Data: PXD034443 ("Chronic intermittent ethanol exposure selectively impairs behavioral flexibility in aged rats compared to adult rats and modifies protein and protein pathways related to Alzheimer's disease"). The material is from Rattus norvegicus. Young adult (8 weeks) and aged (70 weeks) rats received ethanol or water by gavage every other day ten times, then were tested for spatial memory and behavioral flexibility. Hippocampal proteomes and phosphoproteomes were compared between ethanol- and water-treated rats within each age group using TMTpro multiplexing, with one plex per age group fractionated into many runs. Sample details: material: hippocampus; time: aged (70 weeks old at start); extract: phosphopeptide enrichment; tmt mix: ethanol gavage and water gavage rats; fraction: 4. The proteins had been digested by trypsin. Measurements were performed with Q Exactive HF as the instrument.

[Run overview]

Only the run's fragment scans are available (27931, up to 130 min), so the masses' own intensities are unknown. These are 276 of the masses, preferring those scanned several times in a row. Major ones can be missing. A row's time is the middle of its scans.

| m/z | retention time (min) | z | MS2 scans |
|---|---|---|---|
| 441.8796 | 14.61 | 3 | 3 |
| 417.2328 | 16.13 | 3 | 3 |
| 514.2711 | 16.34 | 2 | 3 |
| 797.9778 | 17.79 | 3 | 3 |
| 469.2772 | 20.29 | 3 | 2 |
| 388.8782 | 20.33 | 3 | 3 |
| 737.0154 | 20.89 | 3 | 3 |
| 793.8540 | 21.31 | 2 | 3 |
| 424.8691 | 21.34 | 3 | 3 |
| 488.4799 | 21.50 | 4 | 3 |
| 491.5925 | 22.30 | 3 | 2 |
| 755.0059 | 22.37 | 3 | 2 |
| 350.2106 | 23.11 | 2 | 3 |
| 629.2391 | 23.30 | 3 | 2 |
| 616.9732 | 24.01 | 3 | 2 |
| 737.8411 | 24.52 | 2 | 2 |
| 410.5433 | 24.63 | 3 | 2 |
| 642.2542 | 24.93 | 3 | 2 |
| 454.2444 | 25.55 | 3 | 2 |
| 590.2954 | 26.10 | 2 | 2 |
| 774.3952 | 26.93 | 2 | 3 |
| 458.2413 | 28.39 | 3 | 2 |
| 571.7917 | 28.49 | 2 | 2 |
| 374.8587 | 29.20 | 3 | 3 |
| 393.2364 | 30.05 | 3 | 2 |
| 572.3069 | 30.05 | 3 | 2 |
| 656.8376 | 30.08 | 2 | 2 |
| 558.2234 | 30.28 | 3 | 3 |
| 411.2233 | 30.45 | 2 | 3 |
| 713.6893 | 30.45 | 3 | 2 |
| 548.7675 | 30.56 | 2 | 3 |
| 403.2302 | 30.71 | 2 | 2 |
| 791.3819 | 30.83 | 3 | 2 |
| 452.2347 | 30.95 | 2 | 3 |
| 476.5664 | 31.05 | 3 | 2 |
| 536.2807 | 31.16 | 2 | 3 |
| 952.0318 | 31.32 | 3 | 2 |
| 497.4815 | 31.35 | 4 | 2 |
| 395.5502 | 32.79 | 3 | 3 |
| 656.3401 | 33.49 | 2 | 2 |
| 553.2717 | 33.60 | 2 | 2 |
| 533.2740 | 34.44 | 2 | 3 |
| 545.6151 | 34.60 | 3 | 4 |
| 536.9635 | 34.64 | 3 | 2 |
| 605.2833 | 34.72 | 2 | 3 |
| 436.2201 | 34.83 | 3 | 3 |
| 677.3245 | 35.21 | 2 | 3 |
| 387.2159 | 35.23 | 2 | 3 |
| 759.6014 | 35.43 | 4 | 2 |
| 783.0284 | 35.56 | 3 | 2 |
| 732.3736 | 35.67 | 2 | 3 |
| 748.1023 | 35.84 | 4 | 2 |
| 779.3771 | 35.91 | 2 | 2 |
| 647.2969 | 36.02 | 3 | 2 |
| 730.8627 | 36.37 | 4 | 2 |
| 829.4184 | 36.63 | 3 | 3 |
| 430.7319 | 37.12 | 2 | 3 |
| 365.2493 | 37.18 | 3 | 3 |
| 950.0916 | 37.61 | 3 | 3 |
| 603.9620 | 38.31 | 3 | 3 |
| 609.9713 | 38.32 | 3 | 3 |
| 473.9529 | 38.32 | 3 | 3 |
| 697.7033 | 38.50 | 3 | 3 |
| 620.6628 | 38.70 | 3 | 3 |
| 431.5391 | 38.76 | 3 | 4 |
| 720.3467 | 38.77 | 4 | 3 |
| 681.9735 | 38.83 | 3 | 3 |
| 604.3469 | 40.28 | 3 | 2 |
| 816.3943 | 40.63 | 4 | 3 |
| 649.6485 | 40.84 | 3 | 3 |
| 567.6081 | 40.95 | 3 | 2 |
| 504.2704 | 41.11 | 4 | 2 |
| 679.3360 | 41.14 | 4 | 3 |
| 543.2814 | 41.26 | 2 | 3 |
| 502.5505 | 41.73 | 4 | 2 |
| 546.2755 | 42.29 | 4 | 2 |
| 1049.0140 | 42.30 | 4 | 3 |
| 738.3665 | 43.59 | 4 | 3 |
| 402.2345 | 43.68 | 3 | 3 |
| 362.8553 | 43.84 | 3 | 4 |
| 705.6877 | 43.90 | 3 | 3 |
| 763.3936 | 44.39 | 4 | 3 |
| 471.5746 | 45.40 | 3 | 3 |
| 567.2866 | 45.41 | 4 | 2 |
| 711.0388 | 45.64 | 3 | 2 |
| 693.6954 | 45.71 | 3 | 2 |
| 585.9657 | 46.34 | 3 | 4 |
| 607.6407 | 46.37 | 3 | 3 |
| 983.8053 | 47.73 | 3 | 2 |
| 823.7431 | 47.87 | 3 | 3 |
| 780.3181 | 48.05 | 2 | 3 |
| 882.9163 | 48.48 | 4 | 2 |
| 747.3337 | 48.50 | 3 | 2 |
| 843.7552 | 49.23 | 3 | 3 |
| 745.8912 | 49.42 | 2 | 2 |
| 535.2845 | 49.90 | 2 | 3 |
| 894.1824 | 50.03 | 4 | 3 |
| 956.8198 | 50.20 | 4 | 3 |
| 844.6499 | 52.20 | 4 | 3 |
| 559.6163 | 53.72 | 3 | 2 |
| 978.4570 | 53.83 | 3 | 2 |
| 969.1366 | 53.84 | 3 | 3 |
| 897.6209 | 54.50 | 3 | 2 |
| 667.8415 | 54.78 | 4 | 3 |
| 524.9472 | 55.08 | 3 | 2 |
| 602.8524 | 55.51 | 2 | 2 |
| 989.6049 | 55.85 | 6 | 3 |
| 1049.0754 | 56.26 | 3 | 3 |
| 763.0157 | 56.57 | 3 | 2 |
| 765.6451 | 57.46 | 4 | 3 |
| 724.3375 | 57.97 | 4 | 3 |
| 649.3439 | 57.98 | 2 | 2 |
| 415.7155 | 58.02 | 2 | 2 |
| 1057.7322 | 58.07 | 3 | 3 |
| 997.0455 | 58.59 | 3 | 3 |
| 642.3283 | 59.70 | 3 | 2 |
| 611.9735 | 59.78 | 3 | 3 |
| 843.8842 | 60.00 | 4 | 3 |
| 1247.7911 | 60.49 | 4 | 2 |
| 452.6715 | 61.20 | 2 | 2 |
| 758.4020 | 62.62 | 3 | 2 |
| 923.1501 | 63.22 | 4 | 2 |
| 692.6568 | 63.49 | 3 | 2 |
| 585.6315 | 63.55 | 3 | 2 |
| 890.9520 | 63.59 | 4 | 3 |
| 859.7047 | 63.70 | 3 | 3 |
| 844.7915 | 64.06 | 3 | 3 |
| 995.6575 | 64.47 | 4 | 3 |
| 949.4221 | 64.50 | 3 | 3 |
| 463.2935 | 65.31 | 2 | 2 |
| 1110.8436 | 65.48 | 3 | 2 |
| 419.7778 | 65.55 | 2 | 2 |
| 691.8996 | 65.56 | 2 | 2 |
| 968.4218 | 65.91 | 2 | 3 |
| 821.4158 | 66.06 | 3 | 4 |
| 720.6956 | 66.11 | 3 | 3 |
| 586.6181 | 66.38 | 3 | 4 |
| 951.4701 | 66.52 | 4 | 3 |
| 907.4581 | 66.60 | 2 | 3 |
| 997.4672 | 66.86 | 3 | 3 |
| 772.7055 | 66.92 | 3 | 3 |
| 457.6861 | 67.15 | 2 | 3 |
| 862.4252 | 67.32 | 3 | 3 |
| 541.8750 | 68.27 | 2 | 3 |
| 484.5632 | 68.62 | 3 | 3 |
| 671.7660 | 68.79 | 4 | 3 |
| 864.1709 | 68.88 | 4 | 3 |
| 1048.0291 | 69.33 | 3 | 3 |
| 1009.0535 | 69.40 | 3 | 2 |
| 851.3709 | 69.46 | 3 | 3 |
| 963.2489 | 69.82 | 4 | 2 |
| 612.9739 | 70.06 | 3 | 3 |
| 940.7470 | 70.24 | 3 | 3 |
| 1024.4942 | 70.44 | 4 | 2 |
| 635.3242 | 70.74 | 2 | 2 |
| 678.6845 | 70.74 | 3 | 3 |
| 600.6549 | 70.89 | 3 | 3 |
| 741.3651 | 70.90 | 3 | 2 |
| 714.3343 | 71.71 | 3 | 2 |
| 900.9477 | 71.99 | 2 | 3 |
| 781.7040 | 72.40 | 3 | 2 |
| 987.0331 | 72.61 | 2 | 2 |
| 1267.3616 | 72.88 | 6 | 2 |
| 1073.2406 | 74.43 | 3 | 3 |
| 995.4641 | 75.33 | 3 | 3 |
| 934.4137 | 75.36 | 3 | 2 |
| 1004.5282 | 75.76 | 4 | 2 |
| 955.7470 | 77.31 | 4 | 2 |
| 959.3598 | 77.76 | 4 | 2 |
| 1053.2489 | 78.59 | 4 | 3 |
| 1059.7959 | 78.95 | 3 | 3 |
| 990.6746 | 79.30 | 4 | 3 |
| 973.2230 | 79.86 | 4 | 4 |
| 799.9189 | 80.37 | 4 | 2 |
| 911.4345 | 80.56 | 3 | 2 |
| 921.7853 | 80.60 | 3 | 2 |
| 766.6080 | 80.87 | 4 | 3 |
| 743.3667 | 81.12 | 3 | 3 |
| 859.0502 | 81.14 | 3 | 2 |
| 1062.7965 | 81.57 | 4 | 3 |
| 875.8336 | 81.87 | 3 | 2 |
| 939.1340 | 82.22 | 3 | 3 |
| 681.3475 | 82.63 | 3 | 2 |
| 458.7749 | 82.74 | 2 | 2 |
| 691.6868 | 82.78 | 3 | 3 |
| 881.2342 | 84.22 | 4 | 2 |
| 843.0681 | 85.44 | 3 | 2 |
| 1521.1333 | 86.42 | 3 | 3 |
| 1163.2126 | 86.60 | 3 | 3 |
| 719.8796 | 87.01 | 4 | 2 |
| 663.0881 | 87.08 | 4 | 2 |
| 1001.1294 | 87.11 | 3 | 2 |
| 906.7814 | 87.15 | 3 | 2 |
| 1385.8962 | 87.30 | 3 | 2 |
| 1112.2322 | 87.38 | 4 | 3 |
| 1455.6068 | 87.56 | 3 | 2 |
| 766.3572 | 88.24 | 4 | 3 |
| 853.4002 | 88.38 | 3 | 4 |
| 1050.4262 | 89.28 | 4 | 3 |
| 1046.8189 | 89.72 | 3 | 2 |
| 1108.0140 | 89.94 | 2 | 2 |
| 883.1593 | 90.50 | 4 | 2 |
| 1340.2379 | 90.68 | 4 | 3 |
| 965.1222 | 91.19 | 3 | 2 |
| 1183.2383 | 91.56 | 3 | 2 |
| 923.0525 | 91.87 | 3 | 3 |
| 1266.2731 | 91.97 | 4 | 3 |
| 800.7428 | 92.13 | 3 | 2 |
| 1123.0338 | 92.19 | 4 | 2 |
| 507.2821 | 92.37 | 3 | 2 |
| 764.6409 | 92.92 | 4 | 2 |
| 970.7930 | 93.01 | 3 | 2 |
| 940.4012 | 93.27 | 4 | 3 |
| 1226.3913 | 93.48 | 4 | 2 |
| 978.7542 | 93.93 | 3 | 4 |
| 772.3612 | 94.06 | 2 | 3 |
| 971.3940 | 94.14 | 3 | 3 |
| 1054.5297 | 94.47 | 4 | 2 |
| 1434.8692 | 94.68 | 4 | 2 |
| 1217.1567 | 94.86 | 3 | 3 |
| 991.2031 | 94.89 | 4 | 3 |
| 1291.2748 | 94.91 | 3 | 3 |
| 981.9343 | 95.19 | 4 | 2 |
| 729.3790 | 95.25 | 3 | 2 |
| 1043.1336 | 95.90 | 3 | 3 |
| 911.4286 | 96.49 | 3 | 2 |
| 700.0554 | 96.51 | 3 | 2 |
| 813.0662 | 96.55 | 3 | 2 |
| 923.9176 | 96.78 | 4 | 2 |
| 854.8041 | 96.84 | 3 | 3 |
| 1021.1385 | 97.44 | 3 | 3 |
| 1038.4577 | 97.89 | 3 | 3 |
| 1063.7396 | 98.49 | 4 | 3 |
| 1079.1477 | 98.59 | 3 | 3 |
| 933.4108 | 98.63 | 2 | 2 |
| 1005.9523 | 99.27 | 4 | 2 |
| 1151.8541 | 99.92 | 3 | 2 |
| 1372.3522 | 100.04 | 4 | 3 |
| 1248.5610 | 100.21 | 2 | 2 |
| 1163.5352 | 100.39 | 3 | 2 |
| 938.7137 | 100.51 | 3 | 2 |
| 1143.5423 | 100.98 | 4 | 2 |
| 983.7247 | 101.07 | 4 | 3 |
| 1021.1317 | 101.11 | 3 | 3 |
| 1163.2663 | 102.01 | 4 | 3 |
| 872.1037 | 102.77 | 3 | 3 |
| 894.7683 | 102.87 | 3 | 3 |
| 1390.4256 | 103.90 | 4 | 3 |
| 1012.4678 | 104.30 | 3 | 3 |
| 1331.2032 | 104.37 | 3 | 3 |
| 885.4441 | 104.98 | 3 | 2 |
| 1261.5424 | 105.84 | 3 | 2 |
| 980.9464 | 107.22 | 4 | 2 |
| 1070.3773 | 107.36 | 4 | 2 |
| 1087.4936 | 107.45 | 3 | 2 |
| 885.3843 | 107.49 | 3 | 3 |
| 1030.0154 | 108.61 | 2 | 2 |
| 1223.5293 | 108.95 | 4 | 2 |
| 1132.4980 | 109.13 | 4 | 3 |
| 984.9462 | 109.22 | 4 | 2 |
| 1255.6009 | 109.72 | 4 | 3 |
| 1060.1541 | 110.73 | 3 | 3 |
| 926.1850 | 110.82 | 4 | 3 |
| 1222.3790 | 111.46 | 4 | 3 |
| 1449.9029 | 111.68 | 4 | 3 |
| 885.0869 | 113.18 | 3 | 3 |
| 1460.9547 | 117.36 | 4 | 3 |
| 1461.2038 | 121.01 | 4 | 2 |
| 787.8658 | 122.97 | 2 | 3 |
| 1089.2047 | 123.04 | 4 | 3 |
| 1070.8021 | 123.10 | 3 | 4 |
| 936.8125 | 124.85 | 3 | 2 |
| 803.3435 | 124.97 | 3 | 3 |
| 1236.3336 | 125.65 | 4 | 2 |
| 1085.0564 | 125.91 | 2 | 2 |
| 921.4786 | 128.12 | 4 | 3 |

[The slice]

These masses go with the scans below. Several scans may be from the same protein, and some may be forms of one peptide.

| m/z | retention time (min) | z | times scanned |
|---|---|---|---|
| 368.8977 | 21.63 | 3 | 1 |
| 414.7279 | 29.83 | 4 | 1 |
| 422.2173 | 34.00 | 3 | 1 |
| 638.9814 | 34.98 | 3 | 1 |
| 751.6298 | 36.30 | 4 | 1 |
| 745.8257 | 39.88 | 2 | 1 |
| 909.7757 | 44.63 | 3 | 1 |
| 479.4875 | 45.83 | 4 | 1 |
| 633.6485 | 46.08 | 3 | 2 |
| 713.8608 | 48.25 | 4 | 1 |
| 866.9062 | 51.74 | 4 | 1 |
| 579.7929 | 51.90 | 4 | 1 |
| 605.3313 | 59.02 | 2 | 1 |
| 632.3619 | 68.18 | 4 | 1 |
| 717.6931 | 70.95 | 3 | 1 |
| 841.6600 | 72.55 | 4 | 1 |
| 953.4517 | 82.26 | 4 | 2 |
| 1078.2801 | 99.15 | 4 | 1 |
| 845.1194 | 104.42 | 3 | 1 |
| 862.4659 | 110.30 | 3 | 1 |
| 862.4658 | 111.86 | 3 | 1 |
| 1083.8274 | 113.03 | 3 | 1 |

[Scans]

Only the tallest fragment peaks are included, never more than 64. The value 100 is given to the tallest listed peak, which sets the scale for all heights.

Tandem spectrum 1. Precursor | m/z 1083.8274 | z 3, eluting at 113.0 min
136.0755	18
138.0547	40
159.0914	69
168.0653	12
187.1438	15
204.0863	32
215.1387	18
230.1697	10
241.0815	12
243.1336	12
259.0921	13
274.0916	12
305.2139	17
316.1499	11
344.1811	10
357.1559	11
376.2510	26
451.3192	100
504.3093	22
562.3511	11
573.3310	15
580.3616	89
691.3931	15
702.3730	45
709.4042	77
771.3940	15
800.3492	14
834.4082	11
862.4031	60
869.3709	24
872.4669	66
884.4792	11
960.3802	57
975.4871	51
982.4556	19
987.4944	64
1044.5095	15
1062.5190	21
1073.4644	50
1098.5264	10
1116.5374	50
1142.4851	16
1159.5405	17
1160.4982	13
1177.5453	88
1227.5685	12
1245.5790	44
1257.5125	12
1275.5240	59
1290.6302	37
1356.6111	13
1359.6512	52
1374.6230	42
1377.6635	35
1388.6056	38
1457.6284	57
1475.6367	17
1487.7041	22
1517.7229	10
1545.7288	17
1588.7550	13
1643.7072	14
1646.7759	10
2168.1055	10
Peak annotations: 136.0755 [imm Y], 159.0914 [imm W], 187.1438 [int TL-CO], 215.1387 [int TL], 241.0815 [int EE-H2O], 243.1336 [int LE], 259.0921 [int EE], 305.2139 [whole tag], 316.1499 [int LSD], 344.1811 [int TLE], 376.2510 [b1], 451.3192 [y1], 504.3093 [b2], 562.3511 [y2-H2O], 573.3310 [b3-H3PO4], 580.3616 [y2], 691.3931 [y3-H2O], 702.3730 [b4-H3PO4], 709.4042 [y3], 800.3492 [b4], 862.4031 [b5-H3PO4], 872.4669 [y4], 960.3802 [b5], 975.4871 [b6-H3PO4], 987.4944 [y5], 1062.5190 [b7-H3PO4], 1073.4644 [b6], 1098.5264 [y6-H2O], 1116.5374 [y6], 1142.4851 [b7-H2O], 1160.4982 [b7], 1177.5453 [b8-H3PO4], 1227.5685 [y7-H2O], 1245.5790 [y7], 1257.5125 [b8-H2O], 1275.5240 [b8], 1290.6302 [b9-H3PO4], 1356.6111 [y8-H2O], 1374.6230 [y8], 1377.6635 [b10-H3PO4], 1388.6056 [b9], 1457.6284 [b10-H2O], 1475.6367 [b10], 1487.7041 [y9], 1588.7550 [y10], 1643.7072 [b11-H2O]
First choice: [TMTpro]-AQS[Phospho]EC[Carbamidomethyl]LSDLSWTLEEEDYEEK[TMTpro] (confidence 0.99)
Protein: CRACD like (Cracdl, A0A8I6AQQ3)

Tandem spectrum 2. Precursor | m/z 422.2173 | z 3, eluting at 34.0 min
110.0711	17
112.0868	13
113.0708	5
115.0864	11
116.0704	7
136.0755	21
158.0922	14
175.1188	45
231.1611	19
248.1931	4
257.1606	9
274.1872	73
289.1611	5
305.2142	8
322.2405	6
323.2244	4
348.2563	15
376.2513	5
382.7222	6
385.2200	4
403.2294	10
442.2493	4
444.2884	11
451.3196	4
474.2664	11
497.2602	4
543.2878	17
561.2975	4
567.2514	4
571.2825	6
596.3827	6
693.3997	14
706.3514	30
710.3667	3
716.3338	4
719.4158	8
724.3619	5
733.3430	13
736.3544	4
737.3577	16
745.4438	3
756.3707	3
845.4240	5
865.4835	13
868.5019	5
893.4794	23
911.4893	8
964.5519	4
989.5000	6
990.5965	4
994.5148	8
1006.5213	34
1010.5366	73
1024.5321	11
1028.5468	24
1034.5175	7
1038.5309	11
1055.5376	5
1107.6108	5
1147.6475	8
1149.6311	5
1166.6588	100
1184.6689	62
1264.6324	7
Peak annotations: 112.0868 [imm R-NH3], 136.0755 [imm Y], 158.0922 [y1-NH3], 175.1188 [y1], 231.1611 [b1²⁺], 257.1606 [y2-NH3], 274.1872 [y2], 305.2142 [whole tag], 382.7222 [b4-H3PO4²⁺], 385.2200 [y3-H2O], 403.2294 [y3], 474.2664 [y4], 543.2878 [y5-H3PO4], 596.3827 [a2], 693.3997 [b3-H3PO4], 706.3514 [y6-H3PO4], 893.4794 [b5-H3PO4], 1264.6324 [parent]
First choice: [TMTpro]-RYS[Phospho]AEVR (confidence 0.99)
Protein: CRACD like (Cracdl, A0A8I6AQQ3)

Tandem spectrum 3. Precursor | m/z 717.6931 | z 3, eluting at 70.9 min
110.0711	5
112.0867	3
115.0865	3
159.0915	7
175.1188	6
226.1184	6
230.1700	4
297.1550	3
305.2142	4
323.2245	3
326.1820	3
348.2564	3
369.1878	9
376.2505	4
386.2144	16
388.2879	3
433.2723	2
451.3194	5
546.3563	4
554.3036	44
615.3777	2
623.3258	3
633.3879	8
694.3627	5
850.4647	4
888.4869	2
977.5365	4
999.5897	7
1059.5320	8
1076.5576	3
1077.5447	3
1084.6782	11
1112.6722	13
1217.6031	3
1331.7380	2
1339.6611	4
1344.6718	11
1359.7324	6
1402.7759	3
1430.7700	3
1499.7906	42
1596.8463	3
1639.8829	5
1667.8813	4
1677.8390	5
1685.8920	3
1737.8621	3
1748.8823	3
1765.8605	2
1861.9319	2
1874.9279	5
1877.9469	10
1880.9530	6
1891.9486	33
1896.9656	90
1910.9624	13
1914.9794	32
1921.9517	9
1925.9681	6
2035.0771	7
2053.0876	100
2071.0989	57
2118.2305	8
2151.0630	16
Peak annotations: 112.0867 [imm R-NH3], 159.0915 [imm W], 175.1188 [y1], 226.1184 [int APG], 305.2142 [whole tag], 348.2564 [a1], 369.1878 [y4-NH3], 376.2505 [b1], 386.2144 [y4], 433.2723 [b2], 546.3563 [b3], 554.3036 [y6], 615.3777 [b4-H2O], 623.3258 [y7-H3PO4], 633.3879 [b4], 694.3627 [y8-H3PO4], 850.4647 [y9-H3PO4], 888.4869 [b6-H2O], 977.5365 [b7], 1076.5576 [y11-H3PO4], 1331.7380 [a10], 1359.7324 [b10], 1402.7759 [a11], 1430.7700 [b11], 1499.7906 [b12-H3PO4], 1596.8463 [b13-H3PO4], 1667.8813 [b14-H3PO4], 1677.8390 [y17-H3PO4], 1737.8621 [a14], 1765.8605 [b14], 2151.0630 [parent]
First choice: [TMTpro]-AGLSWSAPERAS[Phospho]PAPGGR (confidence 0.99)
Protein: Bcl-2-related ovarian killer protein (Bok, Q792S6)

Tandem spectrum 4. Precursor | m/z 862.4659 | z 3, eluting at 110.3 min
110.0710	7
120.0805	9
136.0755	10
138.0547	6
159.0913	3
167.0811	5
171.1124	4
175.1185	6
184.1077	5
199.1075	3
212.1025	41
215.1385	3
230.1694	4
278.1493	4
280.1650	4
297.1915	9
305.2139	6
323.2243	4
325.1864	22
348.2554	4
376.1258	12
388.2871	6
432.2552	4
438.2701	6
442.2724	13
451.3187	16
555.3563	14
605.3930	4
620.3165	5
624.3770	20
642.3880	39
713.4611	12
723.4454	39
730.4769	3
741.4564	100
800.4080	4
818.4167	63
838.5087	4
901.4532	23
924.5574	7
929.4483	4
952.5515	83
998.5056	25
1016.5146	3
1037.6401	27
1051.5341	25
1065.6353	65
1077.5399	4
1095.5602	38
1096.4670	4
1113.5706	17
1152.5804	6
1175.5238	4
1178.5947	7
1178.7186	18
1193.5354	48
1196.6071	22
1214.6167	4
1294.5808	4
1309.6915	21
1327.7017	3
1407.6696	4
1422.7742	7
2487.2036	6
Peak annotations: 110.0710 [imm H], 171.1124 [int GL], 175.1185 [y1], 184.1077 [int PN-CO], 199.1075 [int TP], 212.1025 [int PN], 215.1385 [int IT], 305.2139 [whole tag], 325.1864 [int PNI], 376.1258 [int PPT[Phospho]], 432.2552 [y4], 438.2701 [int PNII], 442.2724 [b1], 555.3563 [b2], 620.3165 [y6], 624.3770 [b3-H2O], 642.3880 [b3], 713.4611 [a4], 723.4454 [b4-H2O], 741.4564 [b4], 800.4080 [y8-H2O], 818.4167 [y8], 838.5087 [b5], 901.4532 [y9-H3PO4], 924.5574 [a6], 952.5515 [b6], 998.5056 [y10-H3PO4], 1037.6401 [a7], 1065.6353 [b7], 1095.5602 [y11-H3PO4], 1175.5238 [y11-H2O], 1178.7186 [b8], 1193.5354 [y11], 1196.6071 [y12-H3PO4], 1294.5808 [y12], 1309.6915 [y13-H3PO4], 1407.6696 [y13], 1422.7742 [y14-H3PO4]
First choice: [TMTpro]-HLSVPNIIITPPT[Phospho]PTGMGLSR (confidence 0.99)
Protein: Similar to human chromosome 16 open reading frame 74 (C19h16orf74, A0ABK0LN97)

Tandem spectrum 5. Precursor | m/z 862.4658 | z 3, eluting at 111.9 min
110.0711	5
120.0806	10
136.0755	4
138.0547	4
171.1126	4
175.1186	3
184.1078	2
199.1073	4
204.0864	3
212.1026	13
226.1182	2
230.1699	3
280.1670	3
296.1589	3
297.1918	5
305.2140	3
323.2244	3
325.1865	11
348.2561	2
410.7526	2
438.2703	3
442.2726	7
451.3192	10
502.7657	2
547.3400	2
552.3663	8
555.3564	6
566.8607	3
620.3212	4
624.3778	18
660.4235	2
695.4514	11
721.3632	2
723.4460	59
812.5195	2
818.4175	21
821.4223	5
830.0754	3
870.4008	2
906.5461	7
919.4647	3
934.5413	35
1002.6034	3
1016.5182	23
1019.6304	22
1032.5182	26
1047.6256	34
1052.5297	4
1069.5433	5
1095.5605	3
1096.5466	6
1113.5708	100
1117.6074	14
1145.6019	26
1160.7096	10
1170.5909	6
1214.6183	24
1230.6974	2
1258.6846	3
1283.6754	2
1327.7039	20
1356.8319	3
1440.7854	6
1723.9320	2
Same precursor as scan 4, but 2 min later. A modification may sit on another residue here, which would move the fragments between the two sites. The peaks in common include that scan's b1, b2, y1, y6 and y8.
Peak annotations: 110.0711 [imm H], 171.1126 [int GL], 175.1186 [y1], 184.1078 [int PN-CO], 199.1073 [int TP], 212.1026 [int PN], 296.1589 [int TPP], 305.2140 [whole tag], 325.1865 [int PNI], 410.7526 [b5-H3PO4²⁺], 438.2703 [int PNII], 442.2726 [b1], 555.3564 [b2], 620.3212 [y6], 624.3778 [b3-H3PO4], 721.3632 [y7], 723.4460 [b4-H3PO4], 818.4175 [y8], 821.4223 [b4], 919.4647 [y9], 934.5413 [b6-H3PO4], 1016.5182 [y10], 1032.5182 [b6], 1047.6256 [b7-H3PO4], 1095.5605 [y11-H2O], 1096.5466 [y11-NH3], 1113.5708 [y11], 1117.6074 [a7], 1145.6019 [b7], 1160.7096 [b8-H3PO4], 1214.6183 [y12], 1230.6974 [a8], 1258.6846 [b8], 1327.7039 [y13], 1440.7854 [y14]
First choice: [TMTpro]-HLS[Phospho]VPNIIITPPTPTGMGLSR (confidence 0.99)
Protein: Similar to human chromosome 16 open reading frame 74 (C19h16orf74, A0ABK0LN97)

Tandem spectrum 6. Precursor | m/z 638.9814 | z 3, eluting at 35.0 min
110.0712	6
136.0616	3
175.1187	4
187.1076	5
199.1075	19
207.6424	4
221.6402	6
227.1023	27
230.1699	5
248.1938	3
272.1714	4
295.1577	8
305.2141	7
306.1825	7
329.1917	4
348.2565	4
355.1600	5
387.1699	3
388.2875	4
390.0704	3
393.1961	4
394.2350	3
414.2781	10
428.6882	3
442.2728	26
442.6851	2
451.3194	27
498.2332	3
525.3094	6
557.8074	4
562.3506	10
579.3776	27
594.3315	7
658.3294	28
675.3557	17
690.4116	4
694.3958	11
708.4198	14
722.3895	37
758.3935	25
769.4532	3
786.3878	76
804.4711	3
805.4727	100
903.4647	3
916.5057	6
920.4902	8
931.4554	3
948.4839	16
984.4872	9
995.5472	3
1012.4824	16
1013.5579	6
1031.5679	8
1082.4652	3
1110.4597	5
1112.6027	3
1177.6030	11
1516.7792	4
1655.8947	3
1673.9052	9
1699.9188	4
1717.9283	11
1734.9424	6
Peak annotations: 110.0712 [imm H], 199.1075 [int PE-CO], 221.6402 [b1²⁺], 227.1023 [int PE], 295.1577 [b2²⁺], 305.2141 [whole tag], 355.1600 [int QPE], 394.2350 [y4-H2O²⁺], 414.2781 [a1], 442.2728 [b1], 442.6851 [b4²⁺], 451.3194 [y1], 525.3094 [b2-CH4SO], 562.3506 [y2-NH3], 579.3776 [y2], 658.3294 [b3-H3PO4], 690.4116 [y3-H2O], 708.4198 [y3], 786.3878 [b4-H3PO4], 805.4727 [y4], 916.5057 [y5-H2O], 1012.4824 [b6-H3PO4], 1013.5579 [y6-H2O], 1031.5679 [y6], 1082.4652 [a6], 1110.4597 [b6]
First choice: [TMTpro]-HM[Oxidation]S[Phospho]QPEPEQK[TMTpro] (confidence 0.99)
Protein: Apoptotic chromatin condensation inducer in the nucleus (Acin1, E9PST5)

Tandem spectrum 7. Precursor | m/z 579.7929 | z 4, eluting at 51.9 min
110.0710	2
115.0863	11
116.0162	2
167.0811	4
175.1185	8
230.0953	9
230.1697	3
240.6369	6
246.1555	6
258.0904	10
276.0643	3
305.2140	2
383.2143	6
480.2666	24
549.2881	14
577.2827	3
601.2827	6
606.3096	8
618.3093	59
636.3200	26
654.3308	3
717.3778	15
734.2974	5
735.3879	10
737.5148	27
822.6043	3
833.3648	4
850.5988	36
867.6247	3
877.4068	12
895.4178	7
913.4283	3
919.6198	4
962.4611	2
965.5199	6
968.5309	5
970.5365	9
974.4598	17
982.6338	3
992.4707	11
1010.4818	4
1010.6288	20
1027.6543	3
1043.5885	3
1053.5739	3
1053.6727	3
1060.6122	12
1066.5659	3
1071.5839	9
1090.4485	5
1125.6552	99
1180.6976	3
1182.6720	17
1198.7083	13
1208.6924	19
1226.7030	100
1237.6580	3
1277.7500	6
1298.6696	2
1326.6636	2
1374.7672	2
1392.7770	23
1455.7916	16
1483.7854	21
Peak annotations: 110.0710 [imm H], 175.1185 [y1], 230.0953 [int PC[Carbamidomethyl]-CO], 240.6369 [y4²⁺], 246.1555 [y2], 258.0904 [int PC[Carbamidomethyl]], 276.0643 [int C[Carbamidomethyl]D], 305.2140 [whole tag], 383.2143 [y3], 480.2666 [y4], 549.2881 [y5-H3PO4], 636.3200 [y6-H3PO4], 734.2974 [y6], 735.3879 [y7-H3PO4], 737.5148 [b1], 822.6043 [a2], 833.3648 [y7], 850.5988 [b2], 895.4178 [y8-H3PO4], 982.6338 [a3], 992.4707 [y9-H3PO4], 1010.6288 [b3], 1090.4485 [y9], 1125.6552 [b4], 1198.7083 [a5], 1208.6924 [b5-H2O], 1226.7030 [b5], 1455.7916 [a7], 1483.7854 [b7]
First choice: [TMTpro]-K[TMTpro]LC[Carbamidomethyl]DTPC[Carbamidomethyl]VSS[Phospho]PHAR (confidence 0.98)
Protein: Chondroitin sulfate proteoglycan 5 (Cspg5, Q9ERQ6)

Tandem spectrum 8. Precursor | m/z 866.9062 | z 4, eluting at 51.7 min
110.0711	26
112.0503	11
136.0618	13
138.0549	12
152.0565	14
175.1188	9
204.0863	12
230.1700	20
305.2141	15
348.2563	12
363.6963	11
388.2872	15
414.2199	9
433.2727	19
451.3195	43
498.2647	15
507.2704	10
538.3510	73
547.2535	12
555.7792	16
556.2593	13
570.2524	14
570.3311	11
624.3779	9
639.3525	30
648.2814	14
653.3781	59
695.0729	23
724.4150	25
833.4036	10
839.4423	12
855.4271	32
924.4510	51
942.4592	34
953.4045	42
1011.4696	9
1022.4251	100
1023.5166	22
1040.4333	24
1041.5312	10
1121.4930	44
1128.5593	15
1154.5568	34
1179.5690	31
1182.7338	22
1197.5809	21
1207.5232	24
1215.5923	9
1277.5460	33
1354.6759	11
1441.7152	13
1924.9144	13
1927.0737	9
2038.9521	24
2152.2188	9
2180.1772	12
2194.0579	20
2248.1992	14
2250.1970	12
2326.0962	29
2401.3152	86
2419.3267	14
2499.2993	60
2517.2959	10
Peak annotations: 110.0711 [imm H], 305.2141 [whole tag], 363.6963 [b4-H3PO4²⁺], 433.2727 [b1], 451.3195 [y1], 538.3510 [y2], 570.2524 [b7²⁺], 570.3311 [b2], 639.3525 [b3-H3PO4], 648.2814 [b9-H2O²⁺], 653.3781 [y3], 724.4150 [y4], 833.4036 [y14²⁺], 839.4423 [y5], 855.4271 [b5-H3PO4], 942.4592 [b6-H3PO4], 953.4045 [b5], 1022.4251 [b6-H2O], 1040.4333 [b6], 1041.5312 [b7-H3PO4], 1121.4930 [b7-H2O], 1128.5593 [b8-H3PO4], 1154.5568 [y9], 1215.5923 [b9-H3PO4], 1354.6759 [y11], 1441.7152 [y12], 1924.9144 [y17], 2038.9521 [y18], 2326.0962 [y21]
First choice: [TMTpro]-QHS[Phospho]SESVSSINSATSHSSIGSGNDADSK[TMTpro] (confidence 0.95)
Protein: Neuron navigator 3 (Nav3, A0A8I6ANV3)

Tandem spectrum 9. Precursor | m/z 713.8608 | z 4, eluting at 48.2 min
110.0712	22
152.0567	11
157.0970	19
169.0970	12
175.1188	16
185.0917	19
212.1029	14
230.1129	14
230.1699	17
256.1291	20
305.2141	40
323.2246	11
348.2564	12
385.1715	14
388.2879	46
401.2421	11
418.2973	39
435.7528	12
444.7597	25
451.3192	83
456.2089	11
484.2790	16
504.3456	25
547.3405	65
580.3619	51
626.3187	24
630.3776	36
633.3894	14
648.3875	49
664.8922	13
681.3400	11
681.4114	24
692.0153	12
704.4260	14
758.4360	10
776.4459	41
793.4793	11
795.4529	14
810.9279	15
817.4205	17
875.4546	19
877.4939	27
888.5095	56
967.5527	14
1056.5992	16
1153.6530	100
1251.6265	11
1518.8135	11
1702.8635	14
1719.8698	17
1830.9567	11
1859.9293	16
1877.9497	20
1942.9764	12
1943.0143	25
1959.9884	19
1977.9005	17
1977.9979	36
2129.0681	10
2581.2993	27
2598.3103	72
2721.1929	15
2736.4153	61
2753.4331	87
Peak annotations: 305.2141 [whole tag], 418.2973 [b1], 451.3192 [y1], 967.5527 [b7-H3PO4], 1153.6530 [b9-H3PO4], 1251.6265 [b9], 1943.0143 [b13]
First choice: [TMTpro]-LPQSAS[Phospho]PVSAK[TMTpro]GMT[Phospho]T[Phospho]PK[TMTpro] (confidence 0.30) / [TMTpro]-LPQSASPVS[Phospho]AK[TMTpro]GMT[Phospho]T[Phospho]PK[TMTpro] (confidence 0.10) / anything else (confidence 0.60)
Positional isomers that this scan does not fully resolve.
Protein: Protein deacetylase HDAC6 (Hdac6, A0A8I6GM68), if the peptide is right

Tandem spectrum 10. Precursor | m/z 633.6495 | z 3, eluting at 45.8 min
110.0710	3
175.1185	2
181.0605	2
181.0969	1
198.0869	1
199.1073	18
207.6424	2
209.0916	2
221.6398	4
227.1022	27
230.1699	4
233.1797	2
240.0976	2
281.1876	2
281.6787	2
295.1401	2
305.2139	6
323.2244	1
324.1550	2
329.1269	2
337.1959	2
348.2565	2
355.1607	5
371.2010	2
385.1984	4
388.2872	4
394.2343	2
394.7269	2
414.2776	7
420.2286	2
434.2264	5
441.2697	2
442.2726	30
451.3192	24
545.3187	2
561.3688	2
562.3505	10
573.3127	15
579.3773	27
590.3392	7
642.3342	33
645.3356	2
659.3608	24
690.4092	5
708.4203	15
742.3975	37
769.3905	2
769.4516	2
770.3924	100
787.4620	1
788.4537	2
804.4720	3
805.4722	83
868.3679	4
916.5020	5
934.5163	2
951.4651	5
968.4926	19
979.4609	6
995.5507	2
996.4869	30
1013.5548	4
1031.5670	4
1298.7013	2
Compared with scan 6, the neutral mass is about 16.00 Da lighter. Shared peaks include that scan's b1, b1²⁺, y1, y2, y3, y4 and y6.
Peak annotations: 110.0710 [imm H], 199.1073 [int PE-CO], 209.0916 [int PE-H2O], 221.6398 [b1²⁺], 227.1022 [int PE], 281.6787 [y2-NH3²⁺], 305.2139 [whole tag], 324.1550 [int PEP], 355.1607 [int QPE], 394.2343 [y4-H2O²⁺], 394.7269 [y4-NH3²⁺], 414.2776 [a1], 434.2264 [b5-H3PO4²⁺], 442.2726 [b1], 451.3192 [y1], 545.3187 [a2], 561.3688 [y2-H2O], 562.3505 [y2-NH3], 573.3127 [b2], 579.3773 [y2], 642.3342 [b3-H3PO4], 690.4092 [y3-H2O], 708.4203 [y3], 770.3924 [b4-H3PO4], 787.4620 [y4-H2O], 805.4722 [y4], 868.3679 [b4], 916.5020 [y5-H2O], 934.5163 [y5], 996.4869 [b6-H3PO4], 1013.5548 [y6-H2O], 1031.5670 [y6]
First choice: [TMTpro]-HMS[Phospho]QPEPEQK[TMTpro] (confidence 0.99)
Protein: Apoptotic chromatin condensation inducer in the nucleus (Acin1, E9PST5)

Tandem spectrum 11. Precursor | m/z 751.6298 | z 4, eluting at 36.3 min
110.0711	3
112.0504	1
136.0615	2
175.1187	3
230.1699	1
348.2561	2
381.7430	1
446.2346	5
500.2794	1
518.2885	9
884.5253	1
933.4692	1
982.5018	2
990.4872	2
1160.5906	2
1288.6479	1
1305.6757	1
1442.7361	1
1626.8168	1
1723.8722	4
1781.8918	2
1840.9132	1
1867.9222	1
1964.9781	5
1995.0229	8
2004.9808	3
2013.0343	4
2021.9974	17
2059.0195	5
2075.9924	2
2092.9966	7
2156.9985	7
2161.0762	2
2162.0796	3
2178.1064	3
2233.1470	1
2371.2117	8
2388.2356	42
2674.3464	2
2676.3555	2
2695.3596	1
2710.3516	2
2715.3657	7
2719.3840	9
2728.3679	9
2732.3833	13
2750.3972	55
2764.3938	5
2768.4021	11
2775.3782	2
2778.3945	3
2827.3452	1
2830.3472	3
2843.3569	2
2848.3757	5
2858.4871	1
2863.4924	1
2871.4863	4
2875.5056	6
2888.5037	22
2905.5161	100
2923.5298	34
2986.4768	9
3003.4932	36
Peak annotations: 110.0711 [imm H], 175.1187 [y1], 446.2346 [y4], 518.2885 [b3-H3PO4], 884.5253 [b6-H3PO4], 933.4692 [y9-NH3], 982.5018 [b6], 990.4872 [y10-NH3], 1160.5906 [y12-NH3], 1288.6479 [y13-NH3], 1305.6757 [y13], 1442.7361 [y14], 1626.8168 [y16], 1723.8722 [y17], 1867.9222 [y19], 1964.9781 [y20], 2004.9808 [y21-NH3], 2021.9974 [y21], 2161.0762 [y22-NH3], 2162.0796 [y22-NH3 isotope], 2178.1064 [y22], 2371.2117 [y24-NH3], 2388.2356 [y24], 3003.4932 [parent]
First choice: [TMTpro]-GSS[Phospho]PIRGPSGPPSHQGLGGPGHRPSSR (confidence 0.80) / [TMTpro]-GS[Phospho]SPIRGPSGPPSHQGLGGPGHRPSSR (confidence 0.05)
Positional isomers that this scan does not fully resolve.
Protein: RCG21437, isoform CRA_c (rCG_21437, A6J003)

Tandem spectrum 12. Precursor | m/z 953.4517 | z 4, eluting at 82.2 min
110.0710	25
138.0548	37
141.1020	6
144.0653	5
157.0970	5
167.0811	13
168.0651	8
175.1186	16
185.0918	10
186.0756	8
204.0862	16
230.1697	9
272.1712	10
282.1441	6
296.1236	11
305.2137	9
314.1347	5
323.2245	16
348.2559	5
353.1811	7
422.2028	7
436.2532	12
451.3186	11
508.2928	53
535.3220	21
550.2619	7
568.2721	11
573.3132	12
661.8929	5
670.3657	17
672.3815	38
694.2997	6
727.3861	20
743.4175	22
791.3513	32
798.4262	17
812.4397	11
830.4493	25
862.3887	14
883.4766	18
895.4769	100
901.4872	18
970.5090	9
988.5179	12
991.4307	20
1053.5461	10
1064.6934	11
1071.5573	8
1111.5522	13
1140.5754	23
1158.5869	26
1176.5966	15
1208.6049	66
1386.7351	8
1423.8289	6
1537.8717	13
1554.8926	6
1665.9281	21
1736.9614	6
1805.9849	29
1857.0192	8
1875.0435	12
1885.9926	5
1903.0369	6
Peak annotations: 175.1186 [y1], 305.2137 [whole tag], 661.8929 [b6²⁺], 694.2997 [y6], 791.3513 [y7], 862.3887 [y8], 991.4307 [y9], 1064.6934 [b4], 1423.8289 [b7], 1537.8717 [b8], 1665.9281 [b9], 1736.9614 [b10], 1805.9849 [b11-H3PO4], 1903.0369 [b12-H3PO4]
First choice: [TMTpro]-LK[TMTpro]VDEETNQAS[Phospho]PFEGGESNVEAPSTSEDR (confidence 0.75) / [TMTpro]-LK[TMTpro]VDEETNQASPFEGGES[Phospho]NVEAPSTSEDR (confidence 0.15)
Positional isomers that this scan does not fully resolve.
Protein: S1 RNA-binding domain-containing protein 1 (Srbd1, D4A9B0)

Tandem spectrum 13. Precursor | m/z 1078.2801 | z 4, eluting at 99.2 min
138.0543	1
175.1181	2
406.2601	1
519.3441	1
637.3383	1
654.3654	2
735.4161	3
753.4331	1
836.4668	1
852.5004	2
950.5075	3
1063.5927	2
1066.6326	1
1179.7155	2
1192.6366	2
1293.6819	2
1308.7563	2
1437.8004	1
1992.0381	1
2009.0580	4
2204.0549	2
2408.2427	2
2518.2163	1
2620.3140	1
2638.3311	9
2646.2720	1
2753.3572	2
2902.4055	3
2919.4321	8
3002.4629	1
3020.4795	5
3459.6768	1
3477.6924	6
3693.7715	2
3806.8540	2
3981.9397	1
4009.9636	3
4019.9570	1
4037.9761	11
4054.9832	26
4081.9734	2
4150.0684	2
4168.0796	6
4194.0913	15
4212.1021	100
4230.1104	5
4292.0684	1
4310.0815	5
Peak annotations: 175.1181 [y1], 406.2601 [b1], 519.3441 [b2], 637.3383 [y5-NH3], 654.3654 [y5], 735.4161 [b4], 753.4331 [y6], 836.4668 [b5], 852.5004 [y7], 950.5075 [b6], 1063.5927 [b7], 1066.6326 [y9], 1179.7155 [y10], 1192.6366 [b8], 1293.6819 [b9], 1308.7563 [y11], 1437.8004 [y12], 1992.0381 [y17-NH3], 2009.0580 [y17], 2204.0549 [b17-H3PO4], 2408.2427 [y20], 2518.2163 [b20-H3PO4], 2620.3140 [y22-H2O], 2638.3311 [y22], 2646.2720 [b21-H3PO4], 2753.3572 [y23], 2919.4321 [y25-H3PO4], 3020.4795 [y26-H3PO4], 3459.6768 [b28-H3PO4], 3477.6924 [y30-H3PO4], 3693.7715 [y32-H3PO4], 3806.8540 [y33-H3PO4], 4037.9761 [b33-H3PO4], 4310.0815 [parent]
First choice: [TMTpro]-TITDTNLETPS[Phospho]DTERQDQSVQEEELTLVVPRPER (confidence 0.90)
Protein: CRACD like (Cracdl, A0A8I6AQQ3)

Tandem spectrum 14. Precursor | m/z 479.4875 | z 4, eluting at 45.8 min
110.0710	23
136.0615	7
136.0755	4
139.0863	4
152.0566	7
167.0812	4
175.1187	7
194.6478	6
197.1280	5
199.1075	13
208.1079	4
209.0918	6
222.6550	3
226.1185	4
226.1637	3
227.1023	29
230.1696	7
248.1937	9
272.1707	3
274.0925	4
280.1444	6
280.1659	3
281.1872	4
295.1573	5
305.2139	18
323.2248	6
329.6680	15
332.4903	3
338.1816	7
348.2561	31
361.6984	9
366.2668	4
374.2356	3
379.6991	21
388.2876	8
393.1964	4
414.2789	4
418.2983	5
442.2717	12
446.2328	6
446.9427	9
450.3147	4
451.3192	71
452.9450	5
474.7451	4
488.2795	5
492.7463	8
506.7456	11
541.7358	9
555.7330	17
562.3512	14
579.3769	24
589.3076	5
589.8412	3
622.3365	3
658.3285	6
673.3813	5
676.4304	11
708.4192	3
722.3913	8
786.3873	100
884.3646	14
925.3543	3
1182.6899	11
The same neutral mass as scan 6, at another charge, but 11 min later. Shared peaks include that scan's b1, b2²⁺, y1, y2 and y3.
Peak annotations: 110.0710 [imm H], 199.1075 [int PE-CO], 209.0918 [int PE-H2O], 226.1185 [int QP], 226.1637 [y1²⁺], 227.1023 [int PE], 295.1573 [b2²⁺], 305.2139 [whole tag], 329.6680 [b3-H3PO4²⁺], 414.2789 [a1], 442.2717 [b1], 451.3192 [y1], 506.7456 [b6-H3PO4²⁺], 555.7330 [b6²⁺], 562.3512 [y2-NH3], 579.3769 [y2], 589.3076 [b2], 658.3285 [b3-H3PO4], 708.4192 [y3], 786.3873 [b4-H3PO4], 884.3646 [b4]
First choice: [TMTpro]-HM[Oxidation]S[Phospho]QPEPEQK[TMTpro] (confidence 0.99)
Protein: Apoptotic chromatin condensation inducer in the nucleus (Acin1, E9PST5)

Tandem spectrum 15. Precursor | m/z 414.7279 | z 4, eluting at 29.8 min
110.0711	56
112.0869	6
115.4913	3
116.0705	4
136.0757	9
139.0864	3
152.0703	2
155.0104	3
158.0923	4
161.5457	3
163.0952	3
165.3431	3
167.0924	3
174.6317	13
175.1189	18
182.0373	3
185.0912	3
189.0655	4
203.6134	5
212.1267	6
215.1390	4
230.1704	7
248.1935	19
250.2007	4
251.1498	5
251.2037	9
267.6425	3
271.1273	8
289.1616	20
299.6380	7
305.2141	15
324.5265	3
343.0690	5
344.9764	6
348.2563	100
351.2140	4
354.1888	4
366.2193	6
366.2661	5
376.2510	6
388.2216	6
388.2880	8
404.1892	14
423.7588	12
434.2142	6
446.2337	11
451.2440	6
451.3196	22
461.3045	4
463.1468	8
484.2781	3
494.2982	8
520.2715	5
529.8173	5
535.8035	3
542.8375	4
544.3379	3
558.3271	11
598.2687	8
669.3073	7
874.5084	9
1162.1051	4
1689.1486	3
Peak annotations: 110.0711 [imm H], 112.0869 [imm R-NH3], 158.0923 [y1-NH3], 175.1189 [y1], 271.1273 [y4²⁺], 289.1616 [y2], 299.6380 [y5²⁺], 305.2141 [whole tag], 348.2563 [a1], 376.2510 [b1], 388.2216 [b5²⁺], 404.1892 [y3], 494.2982 [b7²⁺], 529.8173 [b8²⁺], 558.3271 [b9²⁺], 598.2687 [y5], 669.3073 [y6], 874.5084 [b6]
First choice: [TMTpro]-ADRAGVLAGHDNR (confidence 0.99)
Protein: Guanine nucleotide-binding protein G(I)/G(S)/G(T) subunit beta-1 (Gnb1, P54311)

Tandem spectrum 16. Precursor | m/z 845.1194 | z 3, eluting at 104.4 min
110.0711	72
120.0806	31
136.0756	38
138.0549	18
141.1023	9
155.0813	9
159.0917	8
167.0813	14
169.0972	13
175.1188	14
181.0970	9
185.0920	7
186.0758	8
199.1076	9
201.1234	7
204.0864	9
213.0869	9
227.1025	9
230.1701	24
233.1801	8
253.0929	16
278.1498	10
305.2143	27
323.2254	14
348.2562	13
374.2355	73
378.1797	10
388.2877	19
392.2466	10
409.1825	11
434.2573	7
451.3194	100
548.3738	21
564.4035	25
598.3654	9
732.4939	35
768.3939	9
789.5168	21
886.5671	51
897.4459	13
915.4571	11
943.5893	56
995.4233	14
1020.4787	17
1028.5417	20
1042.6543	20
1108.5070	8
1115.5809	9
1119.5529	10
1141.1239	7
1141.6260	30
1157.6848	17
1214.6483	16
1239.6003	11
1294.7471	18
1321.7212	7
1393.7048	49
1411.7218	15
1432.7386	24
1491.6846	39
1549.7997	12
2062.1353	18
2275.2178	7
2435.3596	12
Peak annotations: 110.0711 [imm H], 141.1023 [int PA-CO], 155.0813 [int GP], 169.0972 [int PA], 199.1076 [int PE-CO], 201.1234 [int SL], 227.1025 [int PE], 253.0929 [int HD], 305.2143 [whole tag], 409.1825 [int HDVG], 451.3194 [y1], 564.4035 [y2], 732.4939 [y4], 789.5168 [y5], 886.5671 [y6], 915.4571 [b6-H3PO4], 943.5893 [y7], 995.4233 [b6-H2O], 1028.5417 [b7-H3PO4], 1042.6543 [y8], 1108.5070 [b7-H2O], 1141.6260 [b8-H3PO4], 1157.6848 [y9], 1239.6003 [b8], 1294.7471 [y10], 1393.7048 [b10-H3PO4], 1491.6846 [b10], 1549.7997 [b12-H3PO4], 2062.1353 [y17]
First choice: [TMTpro]-S[Phospho]PPEMSLLHDVGPGPAIK[TMTpro] (confidence 0.95)
Protein: CRACD like (Cracdl, A0A8I6AQQ3)

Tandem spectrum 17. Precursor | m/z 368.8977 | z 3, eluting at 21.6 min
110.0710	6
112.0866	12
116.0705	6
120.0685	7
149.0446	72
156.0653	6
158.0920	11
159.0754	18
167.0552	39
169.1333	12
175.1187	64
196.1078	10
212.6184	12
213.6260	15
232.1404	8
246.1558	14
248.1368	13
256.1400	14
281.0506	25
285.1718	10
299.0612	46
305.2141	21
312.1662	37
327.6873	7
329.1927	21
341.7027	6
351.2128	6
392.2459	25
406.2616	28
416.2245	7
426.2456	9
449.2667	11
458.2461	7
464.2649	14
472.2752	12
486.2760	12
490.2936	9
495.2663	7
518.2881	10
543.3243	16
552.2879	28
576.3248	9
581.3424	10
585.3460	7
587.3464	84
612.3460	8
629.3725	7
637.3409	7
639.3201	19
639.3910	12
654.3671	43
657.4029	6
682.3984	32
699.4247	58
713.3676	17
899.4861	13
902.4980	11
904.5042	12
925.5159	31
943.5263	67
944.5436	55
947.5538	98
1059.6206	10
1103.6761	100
Peak annotations: 112.0866 [imm R-NH3], 158.0920 [y1-NH3], 175.1187 [y1], 246.1558 [y2], 305.2141 [whole tag], 341.7027 [y6-NH3²⁺], 406.2616 [b1], 585.3460 [y5-NH3], 682.3984 [y6-NH3], 699.4247 [y6]
First choice: [TMTpro]-TPSIRAR (confidence 0.50) / anything else (confidence 0.50)

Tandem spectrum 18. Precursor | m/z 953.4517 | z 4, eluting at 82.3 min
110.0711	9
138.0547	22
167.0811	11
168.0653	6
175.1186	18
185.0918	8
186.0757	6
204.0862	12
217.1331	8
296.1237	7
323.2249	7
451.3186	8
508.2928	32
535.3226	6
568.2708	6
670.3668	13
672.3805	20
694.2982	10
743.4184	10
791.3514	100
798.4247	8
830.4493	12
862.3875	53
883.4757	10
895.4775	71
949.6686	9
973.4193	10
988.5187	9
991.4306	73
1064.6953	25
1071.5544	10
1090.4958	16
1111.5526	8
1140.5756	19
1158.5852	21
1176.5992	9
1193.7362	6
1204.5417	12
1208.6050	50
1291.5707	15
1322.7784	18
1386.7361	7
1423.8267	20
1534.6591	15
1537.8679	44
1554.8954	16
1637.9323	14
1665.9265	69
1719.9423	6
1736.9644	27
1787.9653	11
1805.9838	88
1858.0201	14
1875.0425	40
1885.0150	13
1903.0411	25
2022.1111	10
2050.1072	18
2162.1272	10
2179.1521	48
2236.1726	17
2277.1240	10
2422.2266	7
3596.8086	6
Peak annotations: 167.0811 [int PS-H2O], 175.1186 [y1], 185.0918 [int PS], 694.2982 [y6], 791.3514 [y7], 862.3875 [y8], 949.6686 [b3], 973.4193 [y9-H2O], 991.4306 [y9], 1064.6953 [b4], 1090.4958 [y10], 1193.7362 [b5], 1204.5417 [y11], 1291.5707 [y12], 1322.7784 [b6], 1423.8267 [b7], 1534.6591 [y15], 1537.8679 [b8], 1637.9323 [a9], 1665.9265 [b9], 1719.9423 [b10-NH3], 1736.9644 [b10], 1805.9838 [b11-H3PO4], 1903.0411 [b12-H3PO4], 2050.1072 [b13-H3PO4], 2179.1521 [b14-H3PO4], 2236.1726 [b15-H3PO4], 2277.1240 [b14], 2422.2266 [b17-H3PO4]
First choice: [TMTpro]-LK[TMTpro]VDEETNQAS[Phospho]PFEGGESNVEAPSTSEDR (confidence 0.99)
Protein: S1 RNA-binding domain-containing protein 1 (Srbd1, D4A9B0)

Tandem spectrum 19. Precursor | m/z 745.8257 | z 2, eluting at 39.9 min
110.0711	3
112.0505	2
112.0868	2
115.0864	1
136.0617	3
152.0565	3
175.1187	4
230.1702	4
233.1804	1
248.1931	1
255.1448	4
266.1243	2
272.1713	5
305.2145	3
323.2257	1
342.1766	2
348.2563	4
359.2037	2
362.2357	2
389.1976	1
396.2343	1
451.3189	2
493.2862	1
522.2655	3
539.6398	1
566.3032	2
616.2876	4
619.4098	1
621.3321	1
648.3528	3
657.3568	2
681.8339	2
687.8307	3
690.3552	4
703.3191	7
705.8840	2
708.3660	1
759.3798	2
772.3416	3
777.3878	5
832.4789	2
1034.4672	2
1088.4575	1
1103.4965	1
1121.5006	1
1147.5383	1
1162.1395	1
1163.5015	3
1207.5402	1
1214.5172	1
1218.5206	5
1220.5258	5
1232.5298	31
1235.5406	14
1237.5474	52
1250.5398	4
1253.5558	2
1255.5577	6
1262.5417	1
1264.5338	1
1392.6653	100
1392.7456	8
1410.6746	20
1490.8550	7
Peak annotations: 112.0868 [imm R-NH3], 175.1187 [y1], 255.1448 [y2-NH3], 272.1713 [y2], 305.2145 [whole tag], 342.1766 [y3-NH3], 359.2037 [y3], 362.2357 [b1], 522.2655 [b2], 616.2876 [y5], 621.3321 [b3], 690.3552 [b4-H3PO4], 703.3191 [y6], 772.3416 [y7-H3PO4], 777.3878 [b5-H3PO4], 1034.4672 [b7-H3PO4], 1121.5006 [b8-H3PO4]
First choice: [TMTpro]-GC[Carbamidomethyl]VS[Phospho]SPC[Carbamidomethyl]SPR (confidence 0.60) / [TMTpro]-GC[Carbamidomethyl]VSS[Phospho]PC[Carbamidomethyl]SPR (confidence 0.30)
Positional isomers that this scan does not fully resolve.
Protein: RCG21437, isoform CRA_c (rCG_21437, A6J003)

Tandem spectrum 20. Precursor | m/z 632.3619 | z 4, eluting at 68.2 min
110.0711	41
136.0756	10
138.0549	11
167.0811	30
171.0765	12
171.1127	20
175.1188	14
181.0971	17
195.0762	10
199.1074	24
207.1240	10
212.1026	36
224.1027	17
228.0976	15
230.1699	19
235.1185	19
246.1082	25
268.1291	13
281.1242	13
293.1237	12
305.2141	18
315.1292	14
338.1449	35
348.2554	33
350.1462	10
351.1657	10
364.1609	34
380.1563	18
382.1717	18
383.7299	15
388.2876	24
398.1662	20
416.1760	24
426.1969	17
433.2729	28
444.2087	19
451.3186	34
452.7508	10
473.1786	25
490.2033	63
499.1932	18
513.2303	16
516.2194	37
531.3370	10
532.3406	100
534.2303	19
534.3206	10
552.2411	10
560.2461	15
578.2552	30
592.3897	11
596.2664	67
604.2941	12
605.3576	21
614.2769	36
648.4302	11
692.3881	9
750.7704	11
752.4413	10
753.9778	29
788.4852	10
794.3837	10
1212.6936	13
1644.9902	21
Peak annotations: 110.0711 [imm H], 305.2141 [whole tag], 383.7299 [b5²⁺], 433.2729 [b2], 451.3186 [y1], 532.3406 [b3], 648.4302 [y6²⁺], 753.9778 [y8²⁺], 788.4852 [y9-H3PO4²⁺]
First choice: [TMTpro]-GAVPHSS[Phospho]PNLAEVK[TMTpro]K[TMTpro] (confidence 0.60) / anything else (confidence 0.40)
Protein: Protein deacetylase HDAC6 (Hdac6, A0A8I6GM68), if the peptide is right

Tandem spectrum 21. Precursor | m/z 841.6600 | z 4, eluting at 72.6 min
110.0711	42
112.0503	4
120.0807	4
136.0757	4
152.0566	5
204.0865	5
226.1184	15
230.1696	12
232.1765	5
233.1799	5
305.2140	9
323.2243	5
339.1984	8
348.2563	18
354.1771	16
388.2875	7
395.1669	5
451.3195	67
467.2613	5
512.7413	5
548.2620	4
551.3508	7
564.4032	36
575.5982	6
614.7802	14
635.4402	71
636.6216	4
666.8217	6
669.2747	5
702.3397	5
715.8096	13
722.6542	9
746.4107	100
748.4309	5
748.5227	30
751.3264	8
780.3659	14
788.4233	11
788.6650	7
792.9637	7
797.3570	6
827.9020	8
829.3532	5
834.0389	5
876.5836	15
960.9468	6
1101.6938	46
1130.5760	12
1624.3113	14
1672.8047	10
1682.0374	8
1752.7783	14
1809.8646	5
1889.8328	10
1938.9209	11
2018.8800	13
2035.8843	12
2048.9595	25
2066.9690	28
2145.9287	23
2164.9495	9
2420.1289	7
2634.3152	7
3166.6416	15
Peak annotations: 110.0711 [imm H], 226.1184 [int QP], 305.2140 [whole tag], 339.1984 [b3²⁺], 354.1771 [int QPQ], 395.1669 [int HEQ], 451.3195 [y1], 467.2613 [int PQQI], 512.7413 [b6-H2O²⁺], 548.2620 [b7-H2O²⁺], 551.3508 [y7²⁺], 564.4032 [y2], 614.7802 [b8²⁺], 635.4402 [y3], 666.8217 [b10-H3PO4²⁺], 669.2747 [b15³⁺], 702.3397 [b11-H3PO4²⁺], 715.8096 [b10²⁺], 746.4107 [b4-H3PO4], 748.4309 [y10²⁺], 748.5227 [y4], 751.3264 [b11²⁺], 829.3532 [b13-H3PO4²⁺], 876.5836 [y5], 1101.6938 [y7], 1130.5760 [b8-H3PO4], 2164.9495 [b17-H3PO4]
First choice: [TMTpro]-RSES[Phospho]PTADSDASS[Phospho]LHEQPQQIAIK[TMTpro] (confidence 0.50) / [TMTpro]-RSES[Phospho]PTADSDAS[Phospho]SLHEQPQQIAIK[TMTpro] (confidence 0.40)
Positional isomers that this scan does not fully resolve.
Protein: Microfibrillar-associated protein 3-like (Mfap3l, Q6AYP2)

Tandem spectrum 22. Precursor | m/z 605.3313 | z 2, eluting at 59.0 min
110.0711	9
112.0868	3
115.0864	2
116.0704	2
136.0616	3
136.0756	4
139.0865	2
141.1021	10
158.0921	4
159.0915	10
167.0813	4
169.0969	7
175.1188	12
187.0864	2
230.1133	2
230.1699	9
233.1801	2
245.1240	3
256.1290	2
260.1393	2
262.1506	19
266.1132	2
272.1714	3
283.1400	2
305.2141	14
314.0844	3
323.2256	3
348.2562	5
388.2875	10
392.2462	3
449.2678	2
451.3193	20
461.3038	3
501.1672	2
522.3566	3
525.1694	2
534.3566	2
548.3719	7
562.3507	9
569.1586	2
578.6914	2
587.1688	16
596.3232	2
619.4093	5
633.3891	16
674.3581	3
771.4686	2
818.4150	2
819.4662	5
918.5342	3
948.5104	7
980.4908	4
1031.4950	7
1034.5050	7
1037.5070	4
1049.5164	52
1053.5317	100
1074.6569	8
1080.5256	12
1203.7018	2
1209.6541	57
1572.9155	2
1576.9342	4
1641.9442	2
Peak annotations: 112.0868 [imm R-NH3], 158.0921 [y1-NH3], 159.0915 [imm W], 175.1188 [y1], 245.1240 [y2-NH3], 262.1506 [y2], 305.2141 [whole tag], 392.2462 [b1], 449.2678 [b2], 534.3566 [a3], 562.3507 [b3], 596.3232 [parent-H2O²⁺], 633.3891 [b4], 818.4150 [y7], 819.4662 [b5], 948.5104 [b6], 1209.6541 [parent]
First choice: [TMTpro]-SGLAWESR (confidence 0.99)
Protein: Chondroitin sulfate proteoglycan 5 (Cspg5, Q9ERQ6)

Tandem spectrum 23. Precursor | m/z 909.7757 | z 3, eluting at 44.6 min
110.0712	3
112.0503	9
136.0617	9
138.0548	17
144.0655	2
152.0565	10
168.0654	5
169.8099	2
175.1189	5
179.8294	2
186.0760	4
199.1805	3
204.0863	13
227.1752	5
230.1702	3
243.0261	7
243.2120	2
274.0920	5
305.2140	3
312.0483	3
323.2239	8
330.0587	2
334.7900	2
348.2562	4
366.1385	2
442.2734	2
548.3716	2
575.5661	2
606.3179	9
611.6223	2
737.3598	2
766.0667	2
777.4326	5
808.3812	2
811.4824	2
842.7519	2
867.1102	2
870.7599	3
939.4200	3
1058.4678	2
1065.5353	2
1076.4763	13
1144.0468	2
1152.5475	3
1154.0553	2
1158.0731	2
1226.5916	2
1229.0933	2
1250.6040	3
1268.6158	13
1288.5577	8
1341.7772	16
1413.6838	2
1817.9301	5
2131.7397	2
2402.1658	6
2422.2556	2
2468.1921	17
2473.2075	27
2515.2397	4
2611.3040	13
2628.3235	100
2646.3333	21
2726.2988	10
Peak annotations: 110.0712 [imm H], 175.1189 [y1], 305.2140 [whole tag], 606.3179 [y6], 777.4326 [b12-H3PO4²⁺], 808.3812 [y8], 939.4200 [y9], 1058.4678 [y10-H2O], 1076.4763 [y10], 1288.5577 [y12], 1341.7772 [b10-H3PO4]
First choice: [TMTpro]-ILVSSSRPQS[Phospho]PDHMSDASVSSR (confidence 0.65) / [TMTpro]-ILVSSS[Phospho]RPQSPDHMSDASVSSR (confidence 0.10) / [TMTpro]-ILVS[Phospho]SSRPQSPDHMSDASVSSR (confidence 0.05) / [TMTpro]-ILVSS[Phospho]SRPQSPDHMSDASVSSR (confidence 0.05)
Positional isomers that this scan does not fully resolve.
Protein: CRACD like (Cracdl, A0A8I6AQQ3)

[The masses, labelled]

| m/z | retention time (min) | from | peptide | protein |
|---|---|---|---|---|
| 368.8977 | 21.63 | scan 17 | [TMTpro]-TPSIRAR (uncertain) | - |
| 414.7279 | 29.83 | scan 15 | [TMTpro]-ADRAGVLAGHDNR | Gnb1 |
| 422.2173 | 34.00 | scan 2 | [TMTpro]-RYS[Phospho]AEVR | Cracdl |
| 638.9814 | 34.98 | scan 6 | [TMTpro]-HM[Oxidation]S[Phospho]QPEPEQK[TMTpro] | Acin1 |
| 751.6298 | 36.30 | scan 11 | [TMTpro]-GSS[Phospho]PIRGPSGPPSHQGLGGPGHRPSSR (site uncertain) | RCG21437, isoform CRA_c (A6J003) |
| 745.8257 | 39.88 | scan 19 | [TMTpro]-GC[Carbamidomethyl]VS[Phospho]SPC[Carbamidomethyl]SPR (site uncertain) | RCG21437, isoform CRA_c (A6J003) |
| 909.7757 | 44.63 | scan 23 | [TMTpro]-ILVSSSRPQS[Phospho]PDHMSDASVSSR (site uncertain) | Cracdl |
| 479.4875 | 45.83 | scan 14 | [TMTpro]-HM[Oxidation]S[Phospho]QPEPEQK[TMTpro] | Acin1 |
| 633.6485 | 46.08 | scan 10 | [TMTpro]-HMS[Phospho]QPEPEQK[TMTpro] | Acin1 |
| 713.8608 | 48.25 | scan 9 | [TMTpro]-LPQSAS[Phospho]PVSAK[TMTpro]GMT[Phospho]T[Phospho]PK[TMTpro] (only a guess) | Hdac6, if the peptide is right |
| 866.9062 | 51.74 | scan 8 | [TMTpro]-QHS[Phospho]SESVSSINSATSHSSIGSGNDADSK[TMTpro] | Nav3 |
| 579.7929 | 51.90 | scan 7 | [TMTpro]-K[TMTpro]LC[Carbamidomethyl]DTPC[Carbamidomethyl]VSS[Phospho]PHAR | Cspg5 |
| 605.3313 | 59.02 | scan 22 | [TMTpro]-SGLAWESR | Cspg5 |
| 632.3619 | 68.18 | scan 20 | [TMTpro]-GAVPHSS[Phospho]PNLAEVK[TMTpro]K[TMTpro] (uncertain) | Hdac6, if the peptide is right |
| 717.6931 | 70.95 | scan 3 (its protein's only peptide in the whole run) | [TMTpro]-AGLSWSAPERAS[Phospho]PAPGGR | Bok (rests on one peptide) |
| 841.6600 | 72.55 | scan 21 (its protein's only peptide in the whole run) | [TMTpro]-RSES[Phospho]PTADSDASS[Phospho]LHEQPQQIAIK[TMTpro] (site uncertain) | Mfap3l (rests on one peptide) |
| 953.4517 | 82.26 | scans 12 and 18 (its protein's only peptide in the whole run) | [TMTpro]-LK[TMTpro]VDEETNQAS[Phospho]PFEGGESNVEAPSTSEDR | Srbd1 (rests on one peptide) |
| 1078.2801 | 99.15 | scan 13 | [TMTpro]-TITDTNLETPS[Phospho]DTERQDQSVQEEELTLVVPRPER | Cracdl |
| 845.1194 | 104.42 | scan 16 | [TMTpro]-S[Phospho]PPEMSLLHDVGPGPAIK[TMTpro] | Cracdl |
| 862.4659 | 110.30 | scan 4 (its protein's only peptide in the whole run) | [TMTpro]-HLSVPNIIITPPT[Phospho]PTGMGLSR | C19h16orf74 (rests on one peptide) |
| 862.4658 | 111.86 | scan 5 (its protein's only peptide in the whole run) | [TMTpro]-HLS[Phospho]VPNIIITPPTPTGMGLSR | C19h16orf74 (rests on one peptide) |
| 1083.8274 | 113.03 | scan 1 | [TMTpro]-AQS[Phospho]EC[Carbamidomethyl]LSDLSWTLEEEDYEEK[TMTpro] | Cracdl |

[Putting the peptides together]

- Scans 1, 2, 13, 16 and 23: 5 peptides of CRACD like (Cracdl, A0A8I6AQQ3). These scans cover residues 189-228, 278-298, 650-683 and 900-906 of its 1160 residues.
- Scans 7 and 22: 2 peptides of Chondroitin sulfate proteoglycan 5 (Cspg5, Q9ERQ6). These scans cover residues 48-55 and 494-507 of its 571 residues.
- Scans 11 and 19: 2 peptides of RCG21437, isoform CRA_c (rCG_21437, A6J003). These scans cover residues 37-73 of its 174 residues.